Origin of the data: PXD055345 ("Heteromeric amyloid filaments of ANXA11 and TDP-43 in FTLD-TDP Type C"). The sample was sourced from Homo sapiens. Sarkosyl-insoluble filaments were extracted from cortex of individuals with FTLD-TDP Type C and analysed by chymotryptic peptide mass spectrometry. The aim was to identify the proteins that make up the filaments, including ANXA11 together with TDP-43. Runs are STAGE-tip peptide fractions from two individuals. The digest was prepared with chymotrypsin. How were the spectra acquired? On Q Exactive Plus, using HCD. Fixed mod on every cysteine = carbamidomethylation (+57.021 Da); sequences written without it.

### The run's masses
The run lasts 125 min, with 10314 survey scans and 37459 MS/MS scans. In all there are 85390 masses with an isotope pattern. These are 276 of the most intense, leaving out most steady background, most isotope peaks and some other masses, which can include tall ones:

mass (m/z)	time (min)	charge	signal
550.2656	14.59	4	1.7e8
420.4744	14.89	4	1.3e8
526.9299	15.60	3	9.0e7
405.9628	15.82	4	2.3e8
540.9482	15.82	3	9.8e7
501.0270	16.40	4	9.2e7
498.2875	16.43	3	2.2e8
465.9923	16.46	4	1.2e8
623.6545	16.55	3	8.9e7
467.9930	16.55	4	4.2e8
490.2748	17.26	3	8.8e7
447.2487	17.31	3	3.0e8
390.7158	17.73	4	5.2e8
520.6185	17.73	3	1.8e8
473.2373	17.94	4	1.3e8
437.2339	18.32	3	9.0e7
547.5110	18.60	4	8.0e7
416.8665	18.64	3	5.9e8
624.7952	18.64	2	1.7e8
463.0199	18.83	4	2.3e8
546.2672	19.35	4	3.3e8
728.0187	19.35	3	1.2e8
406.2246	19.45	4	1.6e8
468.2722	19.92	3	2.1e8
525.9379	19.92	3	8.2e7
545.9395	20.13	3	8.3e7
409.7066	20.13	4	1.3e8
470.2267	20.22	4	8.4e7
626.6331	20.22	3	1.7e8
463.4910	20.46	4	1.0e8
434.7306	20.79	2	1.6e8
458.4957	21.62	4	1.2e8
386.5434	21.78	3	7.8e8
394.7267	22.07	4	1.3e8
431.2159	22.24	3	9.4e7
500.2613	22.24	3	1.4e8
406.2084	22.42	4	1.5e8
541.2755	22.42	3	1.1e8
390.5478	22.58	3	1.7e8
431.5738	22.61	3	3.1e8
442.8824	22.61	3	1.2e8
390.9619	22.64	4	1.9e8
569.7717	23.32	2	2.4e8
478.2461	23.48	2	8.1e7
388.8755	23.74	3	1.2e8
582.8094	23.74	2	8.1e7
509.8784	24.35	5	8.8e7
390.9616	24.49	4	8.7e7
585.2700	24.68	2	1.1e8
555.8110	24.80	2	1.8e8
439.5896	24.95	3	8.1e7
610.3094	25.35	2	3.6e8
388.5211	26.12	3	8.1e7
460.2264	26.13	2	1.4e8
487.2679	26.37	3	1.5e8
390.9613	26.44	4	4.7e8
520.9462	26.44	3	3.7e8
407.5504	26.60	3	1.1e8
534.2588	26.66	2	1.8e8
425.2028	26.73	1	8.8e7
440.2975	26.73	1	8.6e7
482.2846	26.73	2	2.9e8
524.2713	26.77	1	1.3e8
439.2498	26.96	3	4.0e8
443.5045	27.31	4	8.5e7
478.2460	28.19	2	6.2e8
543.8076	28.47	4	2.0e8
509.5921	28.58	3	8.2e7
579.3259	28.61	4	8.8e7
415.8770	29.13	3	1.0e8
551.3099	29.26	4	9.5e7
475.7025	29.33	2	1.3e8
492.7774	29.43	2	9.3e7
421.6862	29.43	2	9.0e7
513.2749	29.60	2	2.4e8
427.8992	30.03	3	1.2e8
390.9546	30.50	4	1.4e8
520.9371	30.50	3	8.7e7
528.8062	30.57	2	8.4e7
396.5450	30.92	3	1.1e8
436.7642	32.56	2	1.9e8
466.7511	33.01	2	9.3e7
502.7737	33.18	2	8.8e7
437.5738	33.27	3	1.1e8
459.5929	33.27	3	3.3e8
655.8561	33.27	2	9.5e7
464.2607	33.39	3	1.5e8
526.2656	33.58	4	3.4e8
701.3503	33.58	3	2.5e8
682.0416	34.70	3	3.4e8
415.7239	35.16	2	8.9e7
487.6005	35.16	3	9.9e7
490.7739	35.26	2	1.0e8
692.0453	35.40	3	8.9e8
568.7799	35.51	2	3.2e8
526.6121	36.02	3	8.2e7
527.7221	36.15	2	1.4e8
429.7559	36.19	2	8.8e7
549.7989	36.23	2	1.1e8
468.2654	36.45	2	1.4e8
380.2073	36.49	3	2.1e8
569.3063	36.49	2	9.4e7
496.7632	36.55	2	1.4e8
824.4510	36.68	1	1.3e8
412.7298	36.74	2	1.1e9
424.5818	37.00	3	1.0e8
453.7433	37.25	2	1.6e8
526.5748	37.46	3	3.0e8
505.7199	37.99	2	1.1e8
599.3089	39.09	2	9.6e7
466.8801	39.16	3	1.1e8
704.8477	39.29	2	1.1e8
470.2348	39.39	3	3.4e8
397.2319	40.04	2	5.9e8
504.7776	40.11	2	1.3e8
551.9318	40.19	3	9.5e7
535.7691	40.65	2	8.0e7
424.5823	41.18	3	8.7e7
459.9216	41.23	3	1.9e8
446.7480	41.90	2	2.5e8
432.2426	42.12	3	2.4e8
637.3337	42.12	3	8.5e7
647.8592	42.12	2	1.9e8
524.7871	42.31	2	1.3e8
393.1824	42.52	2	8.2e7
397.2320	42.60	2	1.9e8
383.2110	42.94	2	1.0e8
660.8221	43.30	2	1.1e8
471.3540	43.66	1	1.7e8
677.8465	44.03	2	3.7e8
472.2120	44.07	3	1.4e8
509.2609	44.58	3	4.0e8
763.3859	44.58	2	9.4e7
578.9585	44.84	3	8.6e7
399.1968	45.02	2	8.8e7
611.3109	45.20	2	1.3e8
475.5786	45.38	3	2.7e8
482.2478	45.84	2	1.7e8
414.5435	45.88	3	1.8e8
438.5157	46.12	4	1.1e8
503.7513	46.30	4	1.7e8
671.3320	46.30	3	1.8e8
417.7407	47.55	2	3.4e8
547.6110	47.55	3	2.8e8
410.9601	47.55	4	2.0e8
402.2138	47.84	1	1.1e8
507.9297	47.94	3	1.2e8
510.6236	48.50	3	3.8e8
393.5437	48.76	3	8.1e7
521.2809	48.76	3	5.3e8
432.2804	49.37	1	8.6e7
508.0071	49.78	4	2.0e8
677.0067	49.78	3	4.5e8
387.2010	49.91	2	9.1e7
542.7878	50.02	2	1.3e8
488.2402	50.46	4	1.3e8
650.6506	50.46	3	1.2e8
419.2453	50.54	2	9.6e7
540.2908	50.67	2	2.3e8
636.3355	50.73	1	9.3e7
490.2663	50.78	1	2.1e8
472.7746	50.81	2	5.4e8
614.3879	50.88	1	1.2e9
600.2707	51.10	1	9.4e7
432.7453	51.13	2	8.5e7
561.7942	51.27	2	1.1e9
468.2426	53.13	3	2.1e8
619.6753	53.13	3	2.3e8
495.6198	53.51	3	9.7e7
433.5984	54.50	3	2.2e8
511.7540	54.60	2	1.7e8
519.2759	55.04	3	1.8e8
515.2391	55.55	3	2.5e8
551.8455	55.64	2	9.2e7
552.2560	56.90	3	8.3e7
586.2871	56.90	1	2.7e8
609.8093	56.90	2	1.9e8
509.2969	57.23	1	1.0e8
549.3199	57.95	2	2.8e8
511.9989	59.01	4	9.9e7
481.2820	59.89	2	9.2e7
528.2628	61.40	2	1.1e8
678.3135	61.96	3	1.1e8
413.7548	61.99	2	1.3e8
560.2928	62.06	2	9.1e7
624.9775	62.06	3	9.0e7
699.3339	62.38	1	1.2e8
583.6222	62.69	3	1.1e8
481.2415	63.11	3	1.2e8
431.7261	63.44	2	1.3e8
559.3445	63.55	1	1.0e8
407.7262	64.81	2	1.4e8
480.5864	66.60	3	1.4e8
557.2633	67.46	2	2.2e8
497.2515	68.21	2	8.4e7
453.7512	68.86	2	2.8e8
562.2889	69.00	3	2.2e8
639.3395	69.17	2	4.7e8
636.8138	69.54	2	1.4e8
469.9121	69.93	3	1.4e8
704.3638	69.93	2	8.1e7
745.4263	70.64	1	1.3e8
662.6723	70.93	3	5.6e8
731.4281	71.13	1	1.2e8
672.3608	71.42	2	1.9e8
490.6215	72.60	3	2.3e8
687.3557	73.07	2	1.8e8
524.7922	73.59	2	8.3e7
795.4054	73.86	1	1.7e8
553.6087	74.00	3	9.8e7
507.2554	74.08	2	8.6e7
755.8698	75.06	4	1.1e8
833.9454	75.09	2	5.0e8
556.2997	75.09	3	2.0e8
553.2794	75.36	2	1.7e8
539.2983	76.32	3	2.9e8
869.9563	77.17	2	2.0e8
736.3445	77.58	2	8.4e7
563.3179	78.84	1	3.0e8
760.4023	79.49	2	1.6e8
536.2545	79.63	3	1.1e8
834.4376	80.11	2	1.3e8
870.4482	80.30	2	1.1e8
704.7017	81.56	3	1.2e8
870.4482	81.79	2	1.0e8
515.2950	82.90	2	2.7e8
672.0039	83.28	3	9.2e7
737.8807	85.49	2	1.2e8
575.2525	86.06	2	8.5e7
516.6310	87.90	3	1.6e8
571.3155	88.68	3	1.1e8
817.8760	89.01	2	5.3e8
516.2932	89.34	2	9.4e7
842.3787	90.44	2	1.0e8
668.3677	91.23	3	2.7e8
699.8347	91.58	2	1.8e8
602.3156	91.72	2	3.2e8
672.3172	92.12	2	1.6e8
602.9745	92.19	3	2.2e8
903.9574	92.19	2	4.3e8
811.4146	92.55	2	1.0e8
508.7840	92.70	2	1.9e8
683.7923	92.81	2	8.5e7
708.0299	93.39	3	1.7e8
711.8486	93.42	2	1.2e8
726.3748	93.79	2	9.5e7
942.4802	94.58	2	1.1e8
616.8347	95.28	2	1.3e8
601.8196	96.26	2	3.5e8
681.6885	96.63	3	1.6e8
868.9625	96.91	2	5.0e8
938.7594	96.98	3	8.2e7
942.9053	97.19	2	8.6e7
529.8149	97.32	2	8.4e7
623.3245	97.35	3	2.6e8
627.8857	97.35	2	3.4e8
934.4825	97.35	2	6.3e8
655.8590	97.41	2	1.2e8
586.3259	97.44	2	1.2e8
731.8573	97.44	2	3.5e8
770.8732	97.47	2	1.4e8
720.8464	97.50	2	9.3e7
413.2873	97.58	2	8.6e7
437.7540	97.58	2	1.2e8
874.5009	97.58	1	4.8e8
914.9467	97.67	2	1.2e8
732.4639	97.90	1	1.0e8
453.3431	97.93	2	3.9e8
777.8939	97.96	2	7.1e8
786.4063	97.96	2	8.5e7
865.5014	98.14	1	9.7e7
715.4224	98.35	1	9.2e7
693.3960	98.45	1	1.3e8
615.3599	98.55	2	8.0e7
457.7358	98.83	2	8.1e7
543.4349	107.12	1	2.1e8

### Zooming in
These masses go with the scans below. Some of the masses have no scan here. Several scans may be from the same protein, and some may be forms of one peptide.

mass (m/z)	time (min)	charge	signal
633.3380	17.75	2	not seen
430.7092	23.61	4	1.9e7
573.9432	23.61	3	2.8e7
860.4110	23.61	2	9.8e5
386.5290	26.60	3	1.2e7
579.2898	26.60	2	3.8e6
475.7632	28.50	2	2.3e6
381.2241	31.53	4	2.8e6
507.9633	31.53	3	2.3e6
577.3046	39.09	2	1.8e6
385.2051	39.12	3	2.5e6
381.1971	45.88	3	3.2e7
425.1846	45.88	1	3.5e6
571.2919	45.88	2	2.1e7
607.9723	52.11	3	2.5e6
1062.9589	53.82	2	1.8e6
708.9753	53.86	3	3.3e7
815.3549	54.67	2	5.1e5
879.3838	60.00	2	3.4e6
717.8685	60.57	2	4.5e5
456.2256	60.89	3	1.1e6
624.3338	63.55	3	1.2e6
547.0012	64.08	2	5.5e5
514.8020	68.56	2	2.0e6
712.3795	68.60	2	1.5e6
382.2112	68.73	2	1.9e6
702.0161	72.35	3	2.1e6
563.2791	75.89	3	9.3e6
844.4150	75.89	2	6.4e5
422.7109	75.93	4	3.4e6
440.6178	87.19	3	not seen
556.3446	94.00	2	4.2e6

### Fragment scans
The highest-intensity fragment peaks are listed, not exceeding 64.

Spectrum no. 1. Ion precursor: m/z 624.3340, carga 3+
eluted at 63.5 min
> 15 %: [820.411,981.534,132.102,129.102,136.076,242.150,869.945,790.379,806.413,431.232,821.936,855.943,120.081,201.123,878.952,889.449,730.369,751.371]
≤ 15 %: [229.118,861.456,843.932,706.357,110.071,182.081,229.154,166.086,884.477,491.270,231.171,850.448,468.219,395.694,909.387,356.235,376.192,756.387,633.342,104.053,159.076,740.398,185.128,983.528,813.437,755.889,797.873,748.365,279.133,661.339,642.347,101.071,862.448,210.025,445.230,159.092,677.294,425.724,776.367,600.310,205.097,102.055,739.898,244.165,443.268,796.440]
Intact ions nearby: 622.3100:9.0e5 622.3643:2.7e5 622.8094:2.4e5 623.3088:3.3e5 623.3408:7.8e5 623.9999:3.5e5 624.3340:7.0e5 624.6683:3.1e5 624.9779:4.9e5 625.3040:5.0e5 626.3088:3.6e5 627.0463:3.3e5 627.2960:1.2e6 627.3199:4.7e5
Sequence: IDYQRNVPAAREPEVL as its M+1 isotope
Probability: 0.99
Source protein: Exportin-1 (XPO1, O14980)
Fragment annotation: 101.07 -> imm Q, 102.06 -> imm E, 132.10 -> y1, 136.08 -> imm Y, 201.12 -> a2, 229.12 -> b2, 231.17 -> y2, 395.69 -> b6++, 445.23 -> b7++, 491.27 -> y9++, 739.90 -> y13++, 740.40 -> y13++ iso1, 755.89 -> b13++, 756.39 -> b13++ iso1, 790.38 -> b6, 813.44 -> y7, 820.41 -> b14++, 861.46 -> a7, 869.95 -> b15++, 878.95 -> y15++, 884.48 -> y8, 889.45 -> b7, 981.53 -> y9

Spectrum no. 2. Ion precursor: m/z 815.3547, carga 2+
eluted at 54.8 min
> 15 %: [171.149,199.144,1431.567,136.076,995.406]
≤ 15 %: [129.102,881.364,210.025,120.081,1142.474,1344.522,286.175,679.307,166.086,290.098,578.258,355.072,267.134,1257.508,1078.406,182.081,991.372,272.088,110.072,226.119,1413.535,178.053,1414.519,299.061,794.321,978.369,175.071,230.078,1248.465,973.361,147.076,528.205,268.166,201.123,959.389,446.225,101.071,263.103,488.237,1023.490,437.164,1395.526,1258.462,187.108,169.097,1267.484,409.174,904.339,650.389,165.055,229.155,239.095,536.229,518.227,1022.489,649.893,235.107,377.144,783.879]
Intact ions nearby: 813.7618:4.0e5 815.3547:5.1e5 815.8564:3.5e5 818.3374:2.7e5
Sequence: VVSSDFNSDTHSSTF
Probability: 0.99
Source protein: Glyceraldehyde-3-phosphate dehydrogenase (GAPDH, P04406)
Fragment annotation: 110.07 -> imm H, 120.08 -> imm F, 147.08 -> int(SS-CO), 166.09 -> y1, 169.10 -> int(VS-H2O), 171.15 -> a2, 175.07 -> int(SS), 187.11 -> int(VS), 199.14 -> b2, 235.11 -> int(DF-CO), 263.10 -> int(DF), 267.13 -> y2, 268.17 -> b3-H2O, 272.09 -> int(SSD-H2O), 286.18 -> b3, 290.10 -> int(SSD), 377.14 -> int(DFN), 437.16 -> int(SSDF), 488.24 -> b5, 578.26 -> y5, 679.31 -> y6, 881.36 -> y8, 978.37 -> y9-NH3, 995.41 -> y9, 1142.47 -> y10, 1257.51 -> y11, 1344.52 -> y12, 1431.57 -> y13

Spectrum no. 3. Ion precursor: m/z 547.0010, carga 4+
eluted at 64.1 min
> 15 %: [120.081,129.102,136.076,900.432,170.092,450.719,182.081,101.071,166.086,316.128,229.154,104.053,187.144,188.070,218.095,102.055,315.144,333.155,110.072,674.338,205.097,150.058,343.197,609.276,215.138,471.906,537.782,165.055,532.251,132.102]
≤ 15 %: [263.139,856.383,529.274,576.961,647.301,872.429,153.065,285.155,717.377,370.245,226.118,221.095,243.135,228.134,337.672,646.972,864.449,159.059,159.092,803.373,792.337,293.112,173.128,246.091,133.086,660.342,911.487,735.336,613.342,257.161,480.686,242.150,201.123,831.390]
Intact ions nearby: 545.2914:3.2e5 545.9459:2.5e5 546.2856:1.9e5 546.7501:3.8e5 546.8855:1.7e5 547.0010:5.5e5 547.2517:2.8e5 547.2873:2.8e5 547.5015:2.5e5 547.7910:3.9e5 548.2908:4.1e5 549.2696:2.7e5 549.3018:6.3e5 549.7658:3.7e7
Sequence: NMINKDFEEYPEHRTNF as its M+1 isotope
Probability: 0.98
Source protein: Exportin-1 (XPO1, O14980)
Fragment annotation: 102.06 -> imm E, 104.05 -> imm M, 110.07 -> imm H, 120.08 -> imm F, 136.08 -> imm Y, 166.09 -> y1, 218.10 -> a2, 246.09 -> b2, 337.67 -> y5++, 450.72 -> y7++, 532.25 -> y8++, 609.28 -> y14+++, 646.97 -> y15+++, 647.30 -> y15+++ iso1, 674.34 -> y5, 792.34 -> y12++, 803.37 -> y6, 856.38 -> y13++, 900.43 -> y7

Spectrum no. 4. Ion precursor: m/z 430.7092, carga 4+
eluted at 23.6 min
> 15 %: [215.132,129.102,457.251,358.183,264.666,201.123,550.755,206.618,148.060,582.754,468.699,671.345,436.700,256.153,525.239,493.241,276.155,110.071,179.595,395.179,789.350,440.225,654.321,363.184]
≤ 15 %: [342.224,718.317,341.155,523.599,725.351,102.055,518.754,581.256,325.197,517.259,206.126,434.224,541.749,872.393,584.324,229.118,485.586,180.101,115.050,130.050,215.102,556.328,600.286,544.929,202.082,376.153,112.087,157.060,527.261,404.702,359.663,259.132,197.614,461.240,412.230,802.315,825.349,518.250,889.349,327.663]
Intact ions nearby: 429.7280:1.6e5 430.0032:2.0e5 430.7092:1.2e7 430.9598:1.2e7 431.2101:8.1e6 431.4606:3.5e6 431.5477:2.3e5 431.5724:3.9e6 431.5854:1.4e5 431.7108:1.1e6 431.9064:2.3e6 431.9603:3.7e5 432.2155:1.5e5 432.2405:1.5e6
Sequence: SNRVVDLM[+15.9949]AHM[+15.9949]ASKE
Probability: 0.99
Source protein: Glyceraldehyde-3-phosphate dehydrogenase (GAPDH, P04406)
Fragment annotation: 102.06 -> imm E, 110.07 -> imm H, 112.09 -> imm R-NH3, 130.05 -> y1-H2O, 148.06 -> y1, 179.60 -> b3++, 201.12 -> int(DL-CO), 202.08 -> b2, 215.10 -> int(VD), 229.12 -> int(DL), 259.13 -> y2-NH3, 276.16 -> y2, 327.66 -> b6-NH3++, 341.16 -> b3-NH3, 358.18 -> b3, 359.66 -> y6++, 363.18 -> y3, 376.15 -> int(DLM[+15.9949]), 395.18 -> y7++, 434.22 -> y4, 436.70 -> y8-CH4SO++, 440.23 -> b4-NH3, 457.25 -> b4, 468.70 -> y8++, 493.24 -> b9-NH3++, 517.26 -> y5-CH4SO, 525.24 -> y9++, 544.93 -> y14+++, 550.76 -> y10-CH4SO++, 581.26 -> y5, 582.75 -> y10++, 654.32 -> b6-NH3, 671.35 -> b6, 718.32 -> y6, 789.35 -> y7, 872.39 -> y8-CH4SO

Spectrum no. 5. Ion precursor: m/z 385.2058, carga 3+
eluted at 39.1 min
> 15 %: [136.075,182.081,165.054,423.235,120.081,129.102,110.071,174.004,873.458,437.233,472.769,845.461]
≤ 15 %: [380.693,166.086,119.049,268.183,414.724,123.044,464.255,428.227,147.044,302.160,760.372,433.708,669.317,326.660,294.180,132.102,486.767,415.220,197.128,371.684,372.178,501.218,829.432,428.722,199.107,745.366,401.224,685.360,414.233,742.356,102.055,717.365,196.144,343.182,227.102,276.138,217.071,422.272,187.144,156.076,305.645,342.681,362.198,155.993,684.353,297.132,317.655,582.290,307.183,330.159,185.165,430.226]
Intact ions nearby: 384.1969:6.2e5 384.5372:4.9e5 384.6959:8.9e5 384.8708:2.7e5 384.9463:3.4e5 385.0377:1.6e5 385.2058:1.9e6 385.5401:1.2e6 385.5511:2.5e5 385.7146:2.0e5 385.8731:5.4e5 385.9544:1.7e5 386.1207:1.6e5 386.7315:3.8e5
Sequence: KNMRETLVY
Probability: 0.90
Source protein: Exportin-1 (XPO1, O14980)
Fragment annotation: 102.06 -> imm E, 136.08 -> imm Y, 182.08 -> y1, 371.68 -> b6-H2O++, 372.18 -> b6-NH3++, 380.69 -> b6++, 428.23 -> b7-H2O++, 428.72 -> b7-NH3++, 437.23 -> b7++, 486.77 -> b8++, 760.37 -> b6, 845.46 -> a7, 873.46 -> b7

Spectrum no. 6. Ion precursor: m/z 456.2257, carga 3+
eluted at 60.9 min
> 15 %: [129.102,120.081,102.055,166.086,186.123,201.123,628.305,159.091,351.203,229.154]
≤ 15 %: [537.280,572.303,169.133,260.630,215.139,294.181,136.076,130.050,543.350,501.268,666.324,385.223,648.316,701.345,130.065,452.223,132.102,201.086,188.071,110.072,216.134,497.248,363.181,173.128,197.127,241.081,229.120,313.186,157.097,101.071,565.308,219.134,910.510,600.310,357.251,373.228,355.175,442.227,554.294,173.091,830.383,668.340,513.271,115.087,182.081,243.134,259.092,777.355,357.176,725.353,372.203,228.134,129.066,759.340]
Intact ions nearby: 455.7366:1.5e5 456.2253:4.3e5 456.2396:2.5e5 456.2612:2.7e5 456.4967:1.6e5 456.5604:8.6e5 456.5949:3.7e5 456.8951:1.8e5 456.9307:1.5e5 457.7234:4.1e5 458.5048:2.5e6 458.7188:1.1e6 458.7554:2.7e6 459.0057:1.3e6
Sequence: SKGVEAEEWGKF
Probability: 0.99
Source protein: Isoform 6 of Dynamin-1-like protein (DNM1L, O00429-6)
Fragment annotation: 102.06 -> imm E, 120.08 -> imm F, 159.09 -> imm W, 166.09 -> y1, 216.13 -> b2, 260.63 -> y4-NH3++, 294.18 -> y2, 351.20 -> y3, 357.18 -> int(GVEA), 372.20 -> int(WGK), 501.27 -> b5, 537.28 -> y4, 554.29 -> b6-H2O, 572.30 -> b6, 648.32 -> y5-H2O, 666.32 -> y5, 701.35 -> b7, 777.36 -> y6-H2O, 830.38 -> b8
Likely interfering peptide: DLGRGEPVSVKPL/3 at m/z 456.26, with 132.10 -> y1, 229.12 -> b2, 229.15 -> y2, 357.25 -> y3, 543.35 -> y5, 628.31 -> b6, 725.35 -> b7

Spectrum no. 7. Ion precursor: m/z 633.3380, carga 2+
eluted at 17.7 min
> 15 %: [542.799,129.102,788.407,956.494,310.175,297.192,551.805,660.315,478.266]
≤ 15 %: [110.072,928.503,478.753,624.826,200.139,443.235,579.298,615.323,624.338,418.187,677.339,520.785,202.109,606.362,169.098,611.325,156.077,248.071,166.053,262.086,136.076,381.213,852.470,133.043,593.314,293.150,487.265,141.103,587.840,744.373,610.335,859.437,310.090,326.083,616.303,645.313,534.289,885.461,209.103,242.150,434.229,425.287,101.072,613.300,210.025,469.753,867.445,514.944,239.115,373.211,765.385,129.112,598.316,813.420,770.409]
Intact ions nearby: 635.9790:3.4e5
Sequence: TCRLEKPAKY
Probability: 0.99
Source protein: Glyceraldehyde-3-phosphate dehydrogenase (GAPDH, P04406)
Fragment annotation: 129.11 -> imm R, 133.04 -> imm C(cam), 136.08 -> imm Y, 141.10 -> int(PA-CO), 169.10 -> int(PA), 200.14 -> int(AK), 262.09 -> b2, 293.15 -> y2-NH3, 297.19 -> int(KPA), 310.18 -> y2, 381.21 -> y3, 418.19 -> b3, 425.29 -> int(KPAK), 434.23 -> b7-H2O++, 443.24 -> b7++, 478.27 -> y4, 478.75 -> b8++, 534.29 -> b9-NH3++, 542.80 -> b9++, 606.36 -> y5, 624.34 -> precursor-H2O++, 624.83 -> precursor-NH3++, 660.32 -> b5, 788.41 -> b6, 867.45 -> b7-H2O, 885.46 -> b7, 928.50 -> a8, 956.49 -> b8

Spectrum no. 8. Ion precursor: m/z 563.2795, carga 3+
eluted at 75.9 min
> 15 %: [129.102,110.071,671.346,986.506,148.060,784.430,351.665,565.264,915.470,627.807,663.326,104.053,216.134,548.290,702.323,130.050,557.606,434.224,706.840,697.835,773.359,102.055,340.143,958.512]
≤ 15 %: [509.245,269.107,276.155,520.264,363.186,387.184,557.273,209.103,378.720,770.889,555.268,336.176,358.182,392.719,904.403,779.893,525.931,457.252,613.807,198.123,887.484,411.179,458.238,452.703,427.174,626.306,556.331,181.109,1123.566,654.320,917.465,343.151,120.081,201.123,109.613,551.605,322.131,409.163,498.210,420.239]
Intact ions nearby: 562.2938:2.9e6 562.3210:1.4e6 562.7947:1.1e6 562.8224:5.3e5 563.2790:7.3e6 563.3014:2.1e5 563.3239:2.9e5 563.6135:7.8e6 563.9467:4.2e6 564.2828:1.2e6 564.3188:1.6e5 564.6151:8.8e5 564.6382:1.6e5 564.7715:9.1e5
Relative to scan 4, this peptide measures about 31.99 Da lighter. Shared peaks include scan 4's b3, b4, b6, y1, y2, y3 and y4. Moved by the same mass, divided by the ion's charge: that scan's y8++ to 452.70, y9++ to 509.25.
Sequence: SNRVVDLMAHMASKE
Probability: 0.99
Source protein: Glyceraldehyde-3-phosphate dehydrogenase (GAPDH, P04406)
Fragment annotation: 102.06 -> imm E, 104.05 -> imm M, 110.07 -> imm H, 130.05 -> y1-H2O, 148.06 -> y1, 198.12 -> int(SK-H2O), 209.10 -> y4-NH3++, 216.13 -> int(SK), 269.11 -> int(HM), 276.16 -> y2, 336.18 -> b6++, 340.14 -> int(MAH), 343.15 -> y6-NH3++, 351.67 -> y6++, 358.18 -> b3, 363.19 -> y3, 387.18 -> y7++, 392.72 -> b7++, 411.18 -> int(AHMA), 427.17 -> int(HMAS), 434.22 -> y4, 452.70 -> y8++, 457.25 -> b4, 458.24 -> b8++, 509.25 -> y9++, 557.27 -> precursor-H2O+++, 557.61 -> precursor-NH3+++, 565.26 -> y5, 627.81 -> b11++, 654.32 -> b6-NH3, 663.33 -> b12++, 671.35 -> b6, 697.84 -> b13-H2O++, 702.32 -> y6, 706.84 -> b13++, 770.89 -> b14++, 773.36 -> y7, 784.43 -> b7, 904.40 -> y8, 915.47 -> b8, 958.51 -> a9, 986.51 -> b9, 1123.57 -> b10

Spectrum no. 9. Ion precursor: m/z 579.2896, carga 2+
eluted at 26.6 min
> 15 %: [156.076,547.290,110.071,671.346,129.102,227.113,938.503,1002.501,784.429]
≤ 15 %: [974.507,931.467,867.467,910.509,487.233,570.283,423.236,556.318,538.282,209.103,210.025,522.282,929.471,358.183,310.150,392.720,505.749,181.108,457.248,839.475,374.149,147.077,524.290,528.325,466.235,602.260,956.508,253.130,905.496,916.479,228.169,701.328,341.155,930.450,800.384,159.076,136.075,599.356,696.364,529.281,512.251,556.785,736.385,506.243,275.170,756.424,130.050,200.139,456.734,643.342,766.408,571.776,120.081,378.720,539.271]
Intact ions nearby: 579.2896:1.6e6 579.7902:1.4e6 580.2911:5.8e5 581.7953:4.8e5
Against scan 4, the neutral mass is about 562.24 Da lighter. Recurring here: that scan's b3, b4 and b6. Moved by the same mass: that scan's y6 to 156.08 (y1 here), y7 to 227.11 (y2 here).
Sequence: SNRVVDLM[+15.9949]AH
Probability: 0.99
Source protein: Glyceraldehyde-3-phosphate dehydrogenase (GAPDH, P04406)
Fragment annotation: 110.07 -> imm H, 156.08 -> y1, 209.10 -> y2-H2O, 227.11 -> y2, 310.15 -> y3-CH4SO, 341.16 -> b3-NH3, 358.18 -> b3, 374.15 -> y3, 392.72 -> b7++, 423.24 -> y4-CH4SO, 457.25 -> b4, 466.24 -> b8++, 487.23 -> y4, 528.33 -> a5, 547.29 -> precursor-CH4SO++, 556.32 -> b5, 570.28 -> precursor-H2O++, 602.26 -> y5, 671.35 -> b6, 701.33 -> y6, 784.43 -> b7, 867.47 -> b8-CH4SO, 931.47 -> b8, 938.50 -> b9-CH4SO, 974.51 -> a9, 1002.50 -> b9

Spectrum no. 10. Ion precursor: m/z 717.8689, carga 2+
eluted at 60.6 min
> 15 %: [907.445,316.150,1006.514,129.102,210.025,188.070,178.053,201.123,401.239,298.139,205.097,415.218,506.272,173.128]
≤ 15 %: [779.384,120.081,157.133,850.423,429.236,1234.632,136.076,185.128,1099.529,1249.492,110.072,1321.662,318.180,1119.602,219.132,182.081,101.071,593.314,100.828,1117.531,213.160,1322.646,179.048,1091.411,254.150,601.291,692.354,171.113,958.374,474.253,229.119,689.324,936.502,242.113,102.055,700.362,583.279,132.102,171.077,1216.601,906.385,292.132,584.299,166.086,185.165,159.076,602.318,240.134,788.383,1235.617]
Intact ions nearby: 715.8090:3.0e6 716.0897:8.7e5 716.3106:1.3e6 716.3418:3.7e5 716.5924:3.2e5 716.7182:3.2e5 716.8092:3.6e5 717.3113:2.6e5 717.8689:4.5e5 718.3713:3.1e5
Sequence: ISDIVGASRTSESL
Probability: 0.90
Source protein: Exportin-1 (XPO1, O14980)
Fragment annotation: 102.06 -> imm E, 132.10 -> y1, 159.08 -> int(AS), 173.13 -> a2, 185.17 -> int(IV-CO), 201.12 -> b2, 213.16 -> int(IV), 219.13 -> y2, 229.12 -> int(DI), 298.14 -> b3-H2O, 316.15 -> b3, 401.24 -> a4, 415.22 -> int(SDIV), 429.24 -> b4, 692.35 -> y6, 779.38 -> y7, 850.42 -> y8, 907.45 -> y9, 1006.51 -> y10, 1119.60 -> y11, 1216.60 -> b12, 1234.63 -> y12, 1321.66 -> y13

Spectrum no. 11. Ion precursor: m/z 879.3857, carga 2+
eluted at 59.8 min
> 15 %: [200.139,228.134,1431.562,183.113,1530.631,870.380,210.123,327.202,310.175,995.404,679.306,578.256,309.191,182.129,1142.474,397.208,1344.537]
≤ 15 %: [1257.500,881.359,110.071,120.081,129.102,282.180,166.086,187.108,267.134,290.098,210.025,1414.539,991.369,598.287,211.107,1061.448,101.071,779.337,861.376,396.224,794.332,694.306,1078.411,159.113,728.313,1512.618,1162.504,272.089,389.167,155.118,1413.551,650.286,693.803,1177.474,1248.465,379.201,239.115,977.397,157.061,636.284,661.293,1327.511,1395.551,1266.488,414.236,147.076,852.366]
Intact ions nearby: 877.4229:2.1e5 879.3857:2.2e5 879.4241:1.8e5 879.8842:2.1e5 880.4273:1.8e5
Compared with scan 2, this peptide measures about 128.06 Da heavier. The peaks in common include scan 2's y5, y6, y8, y9, y10, y11, y12 and y13. Shifted by that mass: that scan's b2 to 327.20 (b3 here), b3 to 414.24 (b4 here).
Sequence: QVVSSDFNSDTHSSTF
Probability: 0.99
Source protein: Glyceraldehyde-3-phosphate dehydrogenase (GAPDH, P04406)
Fragment annotation: 101.07 -> a1, 110.07 -> imm H, 120.08 -> imm F, 159.11 -> int(VS-CO), 166.09 -> y1, 187.11 -> int(VS), 200.14 -> a2, 210.12 -> b2-H2O, 211.11 -> b2-NH3, 228.13 -> b2, 239.12 -> int(TH), 267.13 -> y2, 272.09 -> int(SSD-H2O), 290.10 -> int(SSD), 309.19 -> b3-H2O, 310.18 -> b3-NH3, 327.20 -> b3, 389.17 -> int(VSSD), 396.22 -> b4-H2O, 397.21 -> b4-NH3, 414.24 -> b4, 578.26 -> y5, 598.29 -> b6-H2O, 650.29 -> b12-H2O++, 661.29 -> y6-H2O, 679.31 -> y6, 693.80 -> b13-H2O++, 694.31 -> b13-H2O++ iso1, 794.33 -> y7, 870.38 -> precursor-H2O++, 881.36 -> y8, 977.40 -> y9-H2O, 995.40 -> y9, 1061.45 -> b10-H2O, 1142.47 -> y10, 1162.50 -> b11-H2O, 1257.50 -> y11, 1327.51 -> y12-NH3, 1344.54 -> y12, 1413.55 -> y13-H2O, 1414.54 -> y13-NH3, 1431.56 -> y13, 1512.62 -> y14-H2O, 1530.63 -> y14

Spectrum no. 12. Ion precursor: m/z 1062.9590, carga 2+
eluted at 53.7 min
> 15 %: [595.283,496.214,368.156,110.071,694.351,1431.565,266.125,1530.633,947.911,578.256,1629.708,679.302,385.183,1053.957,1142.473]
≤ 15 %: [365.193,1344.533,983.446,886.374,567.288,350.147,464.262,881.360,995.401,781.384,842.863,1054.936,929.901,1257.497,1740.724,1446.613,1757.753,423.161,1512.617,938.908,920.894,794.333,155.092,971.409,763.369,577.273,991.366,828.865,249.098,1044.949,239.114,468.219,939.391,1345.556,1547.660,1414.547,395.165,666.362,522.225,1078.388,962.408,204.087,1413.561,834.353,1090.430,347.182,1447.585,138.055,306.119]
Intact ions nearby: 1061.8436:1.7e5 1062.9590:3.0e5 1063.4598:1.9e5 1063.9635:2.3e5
Relative to scan 11, this peptide measures about 367.15 Da heavier. Shared peaks include scan 11's y7, y8, y9, y10, y11, y12, y13 and y14. Moved by the same mass: scan 11's b2 to 595.28 (b5 here), b3 to 694.35 (b6 here), b4 to 781.38 (b7 here).
Sequence: TEHQVVSSDFNSDTHSSTF
Probability: 0.99
Source protein: Glyceraldehyde-3-phosphate dehydrogenase (GAPDH, P04406)
Fragment annotation: 110.07 -> imm H, 239.11 -> int(TH), 266.13 -> int(HQ), 350.15 -> b3-H2O, 365.19 -> int(HQV), 368.16 -> b3, 395.17 -> int(EHQ), 464.26 -> int(HQVV), 468.22 -> a4, 496.21 -> b4, 567.29 -> a5, 577.27 -> b5-H2O, 578.26 -> y5, 595.28 -> b5, 679.30 -> y6, 694.35 -> b6, 763.37 -> b7-H2O, 781.38 -> b7, 794.33 -> y7, 834.35 -> b15-NH3++, 842.86 -> b15++, 881.36 -> y8, 886.37 -> b16++, 920.89 -> b17-H2O++, 929.90 -> b17++, 938.91 -> y17-H2O++, 939.39 -> y17-NH3++, 947.91 -> y17++, 971.41 -> b18-H2O++, 983.45 -> b9, 995.40 -> y9, 1053.96 -> precursor-H2O++, 1142.47 -> y10, 1257.50 -> y11, 1344.53 -> y12, 1413.56 -> y13-H2O, 1414.55 -> y13-NH3, 1431.57 -> y13, 1446.61 -> b13, 1512.62 -> y14-H2O, 1530.63 -> y14, 1547.66 -> b14, 1629.71 -> y15, 1740.72 -> y16-NH3, 1757.75 -> y16

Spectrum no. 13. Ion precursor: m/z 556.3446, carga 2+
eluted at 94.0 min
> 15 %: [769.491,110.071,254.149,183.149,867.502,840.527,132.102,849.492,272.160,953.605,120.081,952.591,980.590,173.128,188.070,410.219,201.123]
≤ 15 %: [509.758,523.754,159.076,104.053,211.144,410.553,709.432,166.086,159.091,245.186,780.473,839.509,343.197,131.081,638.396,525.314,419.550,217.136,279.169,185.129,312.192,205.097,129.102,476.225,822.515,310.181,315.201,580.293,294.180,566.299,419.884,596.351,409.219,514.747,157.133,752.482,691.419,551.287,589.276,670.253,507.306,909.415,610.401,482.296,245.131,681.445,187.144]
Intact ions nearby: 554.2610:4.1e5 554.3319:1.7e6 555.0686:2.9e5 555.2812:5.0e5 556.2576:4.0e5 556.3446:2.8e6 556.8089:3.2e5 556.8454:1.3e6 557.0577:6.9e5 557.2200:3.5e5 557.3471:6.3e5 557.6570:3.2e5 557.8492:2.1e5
Sequence: ASLAPRLASIL
Probability: 0.99
Source protein: Bifunctional coenzyme A synthase (COASY, Q13057)
Fragment annotation: 131.08 -> a2, 132.10 -> y1, 157.13 -> int(LA-CO), 159.08 -> b2, 173.13 -> int(SL-CO), 185.13 -> int(LA), 201.12 -> int(SL), 245.19 -> y2, 254.15 -> b3-H2O, 272.16 -> b3, 315.20 -> a4, 343.20 -> b4, 525.31 -> int(PRLAS), 596.35 -> b6, 638.40 -> int(PRLASI), 691.42 -> b7-H2O, 709.43 -> b7, 769.49 -> y7, 780.47 -> b8, 822.52 -> y8-H2O, 839.51 -> a9, 840.53 -> y8, 849.49 -> b9-H2O, 867.50 -> b9, 952.59 -> a10, 953.61 -> y9, 980.59 -> b10

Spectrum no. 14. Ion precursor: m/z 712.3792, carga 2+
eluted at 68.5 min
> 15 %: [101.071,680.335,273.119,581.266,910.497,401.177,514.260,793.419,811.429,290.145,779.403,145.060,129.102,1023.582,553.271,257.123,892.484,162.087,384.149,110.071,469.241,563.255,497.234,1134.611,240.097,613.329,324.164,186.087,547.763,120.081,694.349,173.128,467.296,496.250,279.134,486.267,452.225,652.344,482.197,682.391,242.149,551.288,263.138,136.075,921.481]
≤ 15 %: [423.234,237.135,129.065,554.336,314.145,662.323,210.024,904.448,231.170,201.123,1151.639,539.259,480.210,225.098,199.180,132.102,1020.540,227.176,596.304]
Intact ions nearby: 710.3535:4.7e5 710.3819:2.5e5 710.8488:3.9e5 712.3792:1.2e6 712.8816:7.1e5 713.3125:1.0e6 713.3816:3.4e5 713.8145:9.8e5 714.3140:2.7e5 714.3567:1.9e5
Sequence: SGQQLVEQSHVVL
Probability: 0.99
Source protein: Bifunctional coenzyme A synthase (COASY, Q13057)
Fragment annotation: 101.07 -> imm Q, 110.07 -> imm H, 132.10 -> y1, 145.06 -> b2, 186.09 -> int(GQ), 225.10 -> int(SH), 231.17 -> y2, 237.14 -> int(HV), 242.15 -> int(QL), 257.12 -> int(QQ), 273.12 -> b3, 314.15 -> int(GQQ), 324.16 -> int(SHV), 384.15 -> b4-NH3, 401.18 -> b4, 423.23 -> int(SHVV), 452.23 -> int(QSHV), 467.30 -> y4, 482.20 -> int(EQSH), 486.27 -> a5, 496.25 -> b5-H2O, 497.23 -> b5-NH3, 514.26 -> b5, 547.76 -> b10++, 596.30 -> b6-NH3, 613.33 -> b6, 682.39 -> y6, 793.42 -> y7-H2O, 811.43 -> y7, 892.48 -> y8-H2O, 910.50 -> y8, 1023.58 -> y9, 1134.61 -> y10-NH3, 1151.64 -> y10

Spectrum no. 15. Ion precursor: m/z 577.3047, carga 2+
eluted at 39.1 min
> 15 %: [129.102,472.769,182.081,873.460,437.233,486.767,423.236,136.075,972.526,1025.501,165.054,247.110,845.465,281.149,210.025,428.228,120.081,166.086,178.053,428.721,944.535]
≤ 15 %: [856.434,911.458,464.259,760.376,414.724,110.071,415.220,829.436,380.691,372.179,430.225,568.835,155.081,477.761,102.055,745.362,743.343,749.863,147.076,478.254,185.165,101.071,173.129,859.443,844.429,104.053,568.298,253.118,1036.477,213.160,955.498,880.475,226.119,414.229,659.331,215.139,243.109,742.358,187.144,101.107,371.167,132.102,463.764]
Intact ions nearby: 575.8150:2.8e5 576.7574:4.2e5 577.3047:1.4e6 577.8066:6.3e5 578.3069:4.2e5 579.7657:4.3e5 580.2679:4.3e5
Same neutral mass as scan 5, at another charge and at about the same time. Shared peaks include that scan's b6, b6++, b7, b7++, b8++ and y1.
Sequence: KNMRETLVY
Probability: 0.99
Source protein: Exportin-1 (XPO1, O14980)
Fragment annotation: 101.11 -> a1, 102.06 -> imm E, 104.05 -> imm M, 136.08 -> imm Y, 182.08 -> y1, 185.17 -> int(LV-CO), 187.14 -> int(TL-CO), 213.16 -> int(LV), 215.14 -> int(TL), 226.12 -> b2-NH3, 281.15 -> y2, 372.18 -> b6-NH3++, 380.69 -> b6++, 428.23 -> b7-H2O++, 428.72 -> b7-NH3++, 437.23 -> b7++, 477.76 -> b8-H2O++, 478.25 -> b8-NH3++, 486.77 -> b8++, 568.30 -> precursor-H2O++, 659.33 -> b5, 742.36 -> b6-H2O, 743.34 -> b6-NH3, 760.38 -> b6, 845.47 -> a7, 856.43 -> b7-NH3, 873.46 -> b7, 911.46 -> y7, 944.54 -> a8, 955.50 -> b8-NH3, 972.53 -> b8, 1025.50 -> y8

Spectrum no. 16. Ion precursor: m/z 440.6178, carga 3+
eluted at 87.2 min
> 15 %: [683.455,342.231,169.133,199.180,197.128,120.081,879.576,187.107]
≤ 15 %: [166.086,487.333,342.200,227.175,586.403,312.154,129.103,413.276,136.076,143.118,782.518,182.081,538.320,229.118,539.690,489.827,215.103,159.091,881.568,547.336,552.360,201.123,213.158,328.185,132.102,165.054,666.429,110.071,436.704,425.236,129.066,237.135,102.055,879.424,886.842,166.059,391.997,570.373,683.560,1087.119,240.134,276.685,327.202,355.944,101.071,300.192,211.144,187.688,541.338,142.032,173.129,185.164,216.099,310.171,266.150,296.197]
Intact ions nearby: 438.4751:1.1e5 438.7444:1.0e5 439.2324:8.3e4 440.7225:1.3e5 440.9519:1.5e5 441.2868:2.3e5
Sequence: LLDVPVPVARKL
Probability: 0.99
Source protein: Isoform 6 of Dynamin-1-like protein (DNM1L, O00429-6) (or a close relative)
Fragment annotation: 132.10 -> y1, 169.13 -> int(VP-CO), 187.11 -> int(DV-CO), 197.13 -> int(VP), 199.18 -> a2, 201.12 -> int(LD-CO), 215.10 -> int(DV), 227.18 -> b2, 229.12 -> int(LD), 296.20 -> int(VPV), 312.15 -> int(DVP), 328.19 -> int(LDV), 342.20 -> b3, 342.23 -> y6++, 425.24 -> int(LDVP), 487.33 -> y4, 489.83 -> y9++, 538.32 -> b5, 547.34 -> y10++, 552.36 -> int(PVARK), 586.40 -> y5, 666.43 -> y6-NH3, 683.46 -> y6, 782.52 -> y7, 879.58 -> y8

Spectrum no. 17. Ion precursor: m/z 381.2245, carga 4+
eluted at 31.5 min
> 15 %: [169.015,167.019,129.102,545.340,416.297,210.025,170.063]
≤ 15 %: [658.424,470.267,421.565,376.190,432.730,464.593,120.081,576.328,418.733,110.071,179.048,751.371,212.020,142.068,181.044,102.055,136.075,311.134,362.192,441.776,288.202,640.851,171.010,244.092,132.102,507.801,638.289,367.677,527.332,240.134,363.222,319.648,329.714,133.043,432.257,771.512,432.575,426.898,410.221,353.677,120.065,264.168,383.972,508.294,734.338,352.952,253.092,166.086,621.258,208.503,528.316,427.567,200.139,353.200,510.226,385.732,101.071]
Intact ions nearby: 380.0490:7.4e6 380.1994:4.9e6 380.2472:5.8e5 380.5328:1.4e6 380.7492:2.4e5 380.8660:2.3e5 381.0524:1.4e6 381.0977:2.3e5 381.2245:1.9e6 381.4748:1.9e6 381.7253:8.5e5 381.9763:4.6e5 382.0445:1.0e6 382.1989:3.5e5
Sequence: LKEHDQLIEKRL
Probability: 0.99
Source protein: Exportin-1 (XPO1, O14980)
Fragment annotation: 101.07 -> imm Q, 102.06 -> imm E, 110.07 -> imm H, 132.10 -> y1, 200.14 -> y3-NH3++, 264.17 -> y4-H2O++, 288.20 -> y2, 329.71 -> y5++, 352.95 -> y11++++, 353.20 -> y11++++ iso1, 367.68 -> b6-NH3++, 376.19 -> b6++, 416.30 -> y3, 427.57 -> y10+++, 432.73 -> b7++, 441.78 -> y7-NH3++, 470.27 -> y11+++, 507.80 -> y8++, 510.23 -> int(KEHD), 527.33 -> y4-H2O, 528.32 -> y4-NH3, 545.34 -> y4, 576.33 -> y9++, 640.85 -> y10++, 658.42 -> y5, 751.37 -> b6, 771.51 -> y6

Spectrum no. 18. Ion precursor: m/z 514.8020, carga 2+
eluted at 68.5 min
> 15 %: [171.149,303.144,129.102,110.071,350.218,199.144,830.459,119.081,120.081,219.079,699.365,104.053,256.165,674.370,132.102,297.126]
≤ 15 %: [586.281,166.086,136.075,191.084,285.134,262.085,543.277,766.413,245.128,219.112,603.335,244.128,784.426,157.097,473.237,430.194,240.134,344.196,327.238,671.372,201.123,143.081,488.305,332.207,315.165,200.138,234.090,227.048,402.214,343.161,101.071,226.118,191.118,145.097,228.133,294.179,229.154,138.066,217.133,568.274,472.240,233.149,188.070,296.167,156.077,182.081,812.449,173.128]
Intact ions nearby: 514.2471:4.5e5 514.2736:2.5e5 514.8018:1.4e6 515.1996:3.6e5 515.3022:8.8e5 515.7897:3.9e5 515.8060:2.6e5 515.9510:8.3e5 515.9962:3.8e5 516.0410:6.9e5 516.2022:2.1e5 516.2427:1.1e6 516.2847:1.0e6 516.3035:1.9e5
Sequence: VVGVADKDLL
Probability: 0.99
Source protein: Bifunctional coenzyme A synthase (COASY, Q13057)
Fragment annotation: 132.10 -> y1, 171.15 -> a2, 199.14 -> b2, 228.13 -> int(GVA), 256.17 -> b3, 315.17 -> int(ADK), 343.16 -> int(GVAD), 430.19 -> int(ADKD), 472.24 -> int(DKDL), 488.31 -> y4, 603.34 -> y5, 674.37 -> y6, 766.41 -> b8-H2O, 784.43 -> b8, 812.45 -> y8-H2O, 830.46 -> y8

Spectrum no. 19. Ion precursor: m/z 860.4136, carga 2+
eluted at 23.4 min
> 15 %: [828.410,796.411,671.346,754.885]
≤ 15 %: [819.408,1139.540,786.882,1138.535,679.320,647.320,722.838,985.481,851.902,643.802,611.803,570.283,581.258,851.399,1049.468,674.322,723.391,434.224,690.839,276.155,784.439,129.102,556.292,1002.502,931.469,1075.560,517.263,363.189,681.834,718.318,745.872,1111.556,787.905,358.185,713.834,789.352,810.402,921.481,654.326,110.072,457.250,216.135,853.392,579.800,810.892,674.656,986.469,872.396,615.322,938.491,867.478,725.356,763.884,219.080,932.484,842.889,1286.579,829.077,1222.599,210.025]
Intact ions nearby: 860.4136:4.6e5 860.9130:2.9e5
Same neutral mass as scan 4, at another charge and at about the same time. The peaks in common include scan 4's b4, b6, y2, y3, y4, y5, y6 and y7.
Sequence: SNRVVDLM[+15.9949]AHM[+15.9949]ASKE
Probability: 0.99
Source protein: Glyceraldehyde-3-phosphate dehydrogenase (GAPDH, P04406)
Fragment annotation: 110.07 -> imm H, 276.16 -> y2, 358.19 -> b3, 363.19 -> y3, 434.22 -> y4, 457.25 -> b4, 517.26 -> y5-CH4SO, 570.28 -> b10++, 581.26 -> y5, 643.80 -> b11++, 654.33 -> b6-NH3, 671.35 -> b6, 679.32 -> b12++, 713.83 -> b13-H2O++, 718.32 -> y6, 722.84 -> b13++, 725.36 -> y7-CH4SO, 784.44 -> b7, 786.88 -> b14++, 789.35 -> y7, 828.41 -> precursor-CH4SO++, 851.40 -> precursor-H2O++, 851.90 -> precursor-NH3++, 872.40 -> y8-CH4SO, 931.47 -> b8, 985.48 -> b9-NH3, 1002.50 -> b9, 1049.47 -> y9, 1075.56 -> b10-CH4SO, 1222.60 -> b11-CH4SO, 1286.58 -> b11

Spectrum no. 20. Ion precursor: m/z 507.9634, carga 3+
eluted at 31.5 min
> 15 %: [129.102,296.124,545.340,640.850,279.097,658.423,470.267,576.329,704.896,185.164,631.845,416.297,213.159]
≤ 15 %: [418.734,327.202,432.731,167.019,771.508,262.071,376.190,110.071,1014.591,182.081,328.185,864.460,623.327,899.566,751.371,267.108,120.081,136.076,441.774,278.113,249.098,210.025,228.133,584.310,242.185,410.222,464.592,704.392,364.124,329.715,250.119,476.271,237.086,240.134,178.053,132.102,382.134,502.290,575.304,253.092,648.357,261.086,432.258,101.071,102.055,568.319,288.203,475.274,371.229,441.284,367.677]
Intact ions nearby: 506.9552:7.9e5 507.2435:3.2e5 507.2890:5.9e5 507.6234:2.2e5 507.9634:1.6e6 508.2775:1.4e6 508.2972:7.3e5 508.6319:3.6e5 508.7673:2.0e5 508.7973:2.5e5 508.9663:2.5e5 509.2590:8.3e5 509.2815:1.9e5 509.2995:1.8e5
Same neutral mass as scan 17, in a different charge state and at about the same time. The peaks in common include scan 17's y3, y4, y5, y5++, y6, y9++, y10++ and y11+++.
Sequence: LKEHDQLIEKRL
Probability: 0.99
Source protein: Exportin-1 (XPO1, O14980)
Fragment annotation: 101.07 -> imm Q, 102.06 -> imm E, 110.07 -> imm H, 132.10 -> y1, 242.19 -> b2, 249.10 -> int(EH-H2O), 253.09 -> int(HD), 267.11 -> int(EH), 288.20 -> y2, 329.72 -> y5++, 364.12 -> int(EHD-H2O), 367.68 -> b6-NH3++, 371.23 -> b3, 376.19 -> b6++, 382.13 -> int(EHD), 416.30 -> y3, 432.73 -> b7++, 441.28 -> y7-H2O++, 441.77 -> y7-NH3++, 470.27 -> y11+++, 502.29 -> precursor-NH3+++, 545.34 -> y4, 576.33 -> y9++, 631.85 -> y10-H2O++, 640.85 -> y10++, 658.42 -> y5, 704.90 -> y11++, 751.37 -> b6, 771.51 -> y6, 864.46 -> b7, 899.57 -> y7, 1014.59 -> y8

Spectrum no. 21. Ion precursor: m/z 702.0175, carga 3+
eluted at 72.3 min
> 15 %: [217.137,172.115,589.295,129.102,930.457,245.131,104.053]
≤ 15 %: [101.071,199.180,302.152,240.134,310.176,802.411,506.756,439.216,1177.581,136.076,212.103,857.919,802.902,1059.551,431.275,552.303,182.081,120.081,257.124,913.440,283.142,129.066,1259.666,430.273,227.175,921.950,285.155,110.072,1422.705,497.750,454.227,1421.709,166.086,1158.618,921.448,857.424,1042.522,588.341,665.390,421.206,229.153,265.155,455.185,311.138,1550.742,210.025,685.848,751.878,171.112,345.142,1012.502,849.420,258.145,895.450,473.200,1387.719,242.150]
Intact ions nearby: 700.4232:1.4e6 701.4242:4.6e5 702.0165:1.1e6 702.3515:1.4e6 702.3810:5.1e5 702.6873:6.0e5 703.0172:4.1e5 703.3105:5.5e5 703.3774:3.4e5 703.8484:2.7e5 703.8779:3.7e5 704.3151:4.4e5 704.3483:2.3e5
Sequence: MIGAQTDQTVQEHLIEKY
Probability: 0.99
Source protein: Exportin-1 (XPO1, O14980)
Fragment annotation: 101.07 -> imm Q, 104.05 -> imm M, 110.07 -> imm H, 129.07 -> int(GA), 136.08 -> imm Y, 171.11 -> int(IG), 182.08 -> y1, 199.18 -> int(LI-CO), 217.14 -> a2, 227.18 -> int(LI), 240.13 -> int(EK-H2O), 242.15 -> int(IGA), 245.13 -> b2, 257.12 -> int(GAQ), 258.15 -> int(EK), 302.15 -> b3, 310.18 -> y2, 345.14 -> int(QTD), 421.21 -> y3-H2O, 439.22 -> y3, 473.20 -> int(QTDQ), 552.30 -> y4, 665.39 -> y5, 685.85 -> y11-NH3++, 751.88 -> y12++, 802.41 -> y13++, 857.42 -> y14-H2O++, 857.92 -> y14-NH3++, 921.45 -> y16-H2O++, 921.95 -> y16-NH3++, 930.46 -> y16++, 1042.52 -> y8-NH3, 1059.55 -> y8, 1158.62 -> y9, 1259.67 -> y10, 1387.72 -> y11

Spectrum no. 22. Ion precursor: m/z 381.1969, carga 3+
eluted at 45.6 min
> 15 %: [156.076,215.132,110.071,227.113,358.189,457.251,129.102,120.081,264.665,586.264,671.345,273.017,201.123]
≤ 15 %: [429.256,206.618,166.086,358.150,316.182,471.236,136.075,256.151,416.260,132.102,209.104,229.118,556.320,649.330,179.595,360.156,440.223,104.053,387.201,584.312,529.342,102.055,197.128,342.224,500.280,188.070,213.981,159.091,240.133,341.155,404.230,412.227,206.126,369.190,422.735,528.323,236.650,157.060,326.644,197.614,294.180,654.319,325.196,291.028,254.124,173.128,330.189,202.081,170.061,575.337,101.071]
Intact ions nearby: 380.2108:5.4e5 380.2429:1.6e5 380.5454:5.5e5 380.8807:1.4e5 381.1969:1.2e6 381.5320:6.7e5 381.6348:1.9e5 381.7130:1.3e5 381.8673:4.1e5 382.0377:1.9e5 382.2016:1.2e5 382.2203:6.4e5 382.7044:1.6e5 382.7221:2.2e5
Against scan 9, this peptide measures about 16.00 Da lighter. Shared peaks include scan 9's b4, b5, b6, y1 and y2. Moved by the same mass: that scan's y3 to 358.15, y4 to 471.24, y5 to 586.26.
Sequence: SNRVVDLMAH
Probability: 0.99
Source protein: Glyceraldehyde-3-phosphate dehydrogenase (GAPDH, P04406)
Fragment annotation: 104.05 -> imm M, 110.07 -> imm H, 156.08 -> y1, 179.60 -> b3++, 201.12 -> int(DL-CO), 202.08 -> b2, 209.10 -> y2-H2O, 227.11 -> y2, 229.12 -> int(DL), 330.19 -> a3, 341.16 -> b3-NH3, 358.15 -> y3, 360.16 -> int(DLM), 429.26 -> a4, 440.22 -> b4-NH3, 457.25 -> b4, 471.24 -> y4, 528.32 -> a5, 556.32 -> b5, 586.26 -> y5, 654.32 -> b6-NH3, 671.35 -> b6

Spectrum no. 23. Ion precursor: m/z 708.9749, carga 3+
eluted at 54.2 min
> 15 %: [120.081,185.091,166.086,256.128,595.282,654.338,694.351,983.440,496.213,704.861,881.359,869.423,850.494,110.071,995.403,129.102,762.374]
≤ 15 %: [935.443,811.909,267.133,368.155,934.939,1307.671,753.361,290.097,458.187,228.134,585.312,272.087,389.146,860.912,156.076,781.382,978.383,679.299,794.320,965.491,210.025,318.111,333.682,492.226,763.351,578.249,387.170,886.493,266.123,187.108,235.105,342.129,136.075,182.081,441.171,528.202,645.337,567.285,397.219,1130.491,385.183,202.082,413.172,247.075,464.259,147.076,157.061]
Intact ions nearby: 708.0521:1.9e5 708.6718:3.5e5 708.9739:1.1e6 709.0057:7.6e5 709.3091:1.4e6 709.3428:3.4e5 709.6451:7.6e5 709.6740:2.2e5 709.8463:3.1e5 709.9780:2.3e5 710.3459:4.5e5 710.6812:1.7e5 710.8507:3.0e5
Same neutral mass as scan 12, in a different charge state and at about the same time. The peaks in common include that scan's b5, b6, b7, b9, y5, y6, y8 and y9.
Sequence: TEHQVVSSDFNSDTHSSTF
Probability: 0.99
Source protein: Glyceraldehyde-3-phosphate dehydrogenase (GAPDH, P04406)
Fragment annotation: 110.07 -> imm H, 120.08 -> imm F, 166.09 -> y1, 187.11 -> int(VS), 202.08 -> int(NS), 228.13 -> int(QV), 266.12 -> int(HQ), 267.13 -> y2, 272.09 -> int(SSD-H2O), 290.10 -> int(SSD), 368.16 -> b3, 441.17 -> int(SDTH), 464.26 -> int(HQVV), 492.23 -> b9++, 496.21 -> b4, 567.29 -> a5, 578.25 -> y5, 595.28 -> b5, 679.30 -> y6, 694.35 -> b6, 781.38 -> b7, 881.36 -> y8, 978.38 -> y9-NH3, 983.44 -> b9, 995.40 -> y9

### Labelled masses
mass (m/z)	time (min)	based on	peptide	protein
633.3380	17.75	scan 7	TCRLEKPAKY	GAPDH
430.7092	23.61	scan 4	SNRVVDLM[+15.9949]AHM[+15.9949]ASKE	GAPDH
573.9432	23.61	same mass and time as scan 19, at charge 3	SNRVVDLM[+15.9949]AHM[+15.9949]ASKE	GAPDH
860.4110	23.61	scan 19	SNRVVDLM[+15.9949]AHM[+15.9949]ASKE	GAPDH
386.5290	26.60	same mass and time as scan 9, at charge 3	SNRVVDLM[+15.9949]AH	GAPDH
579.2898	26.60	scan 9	SNRVVDLM[+15.9949]AH	GAPDH
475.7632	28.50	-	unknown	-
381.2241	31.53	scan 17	LKEHDQLIEKRL	XPO1
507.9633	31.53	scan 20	LKEHDQLIEKRL	XPO1
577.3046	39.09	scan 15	KNMRETLVY	XPO1
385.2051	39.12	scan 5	KNMRETLVY	XPO1
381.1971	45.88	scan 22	SNRVVDLMAH	GAPDH
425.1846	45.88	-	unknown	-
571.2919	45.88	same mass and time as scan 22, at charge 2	SNRVVDLMAH	GAPDH
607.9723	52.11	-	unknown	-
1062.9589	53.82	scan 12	TEHQVVSSDFNSDTHSSTF	GAPDH
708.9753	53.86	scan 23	TEHQVVSSDFNSDTHSSTF	GAPDH
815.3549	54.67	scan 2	VVSSDFNSDTHSSTF	GAPDH
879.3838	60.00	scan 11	QVVSSDFNSDTHSSTF	GAPDH
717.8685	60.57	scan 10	ISDIVGASRTSESL	XPO1
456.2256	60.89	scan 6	SKGVEAEEWGKF	DNM1L
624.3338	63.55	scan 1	IDYQRNVPAAREPEVL as its M+1 isotope	XPO1
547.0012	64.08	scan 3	NMINKDFEEYPEHRTNF as its M+1 isotope	XPO1
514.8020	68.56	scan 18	VVGVADKDLL	COASY
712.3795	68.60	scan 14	SGQQLVEQSHVVL	COASY
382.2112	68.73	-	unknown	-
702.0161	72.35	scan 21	MIGAQTDQTVQEHLIEKY	XPO1
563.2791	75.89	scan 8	SNRVVDLMAHMASKE	GAPDH
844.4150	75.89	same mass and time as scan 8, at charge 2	SNRVVDLMAHMASKE	GAPDH
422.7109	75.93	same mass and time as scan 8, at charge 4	SNRVVDLMAHMASKE	GAPDH
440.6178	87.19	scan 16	LLDVPVPVARKL	DNM1L (or a close relative)
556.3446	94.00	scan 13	ASLAPRLASIL	COASY

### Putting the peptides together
- Scans 1, 3, 5, 10, 15, 17, 20 and 21: 6 peptides of Exportin-1 (XPO1, O14980). These scans cover residues 150-163, 330-341, 455-463, 640-657, 786-801 and 832-848 of its 1071 residues.
- Scans 2, 4, 7, 8, 9, 11, 12, 19, 22 and 23: 6 peptides of Glyceraldehyde-3-phosphate dehydrogenase (GAPDH, P04406). These scans cover residues 246-255, 277-295 and 321-335 of its 335 residues.
- Scans 6 and 16: 2 peptides of Isoform 6 of Dynamin-1-like protein (DNM1L, O00429-6). These scans cover residues 95-106 and 638-649 of its 749 residues. 1 of the peptides could also come from a close relative.
- Scans 13, 14 and 18: 3 peptides of Bifunctional coenzyme A synthase (COASY, Q13057). These scans cover residues 16-26, 223-232 and 520-532 of its 564 residues.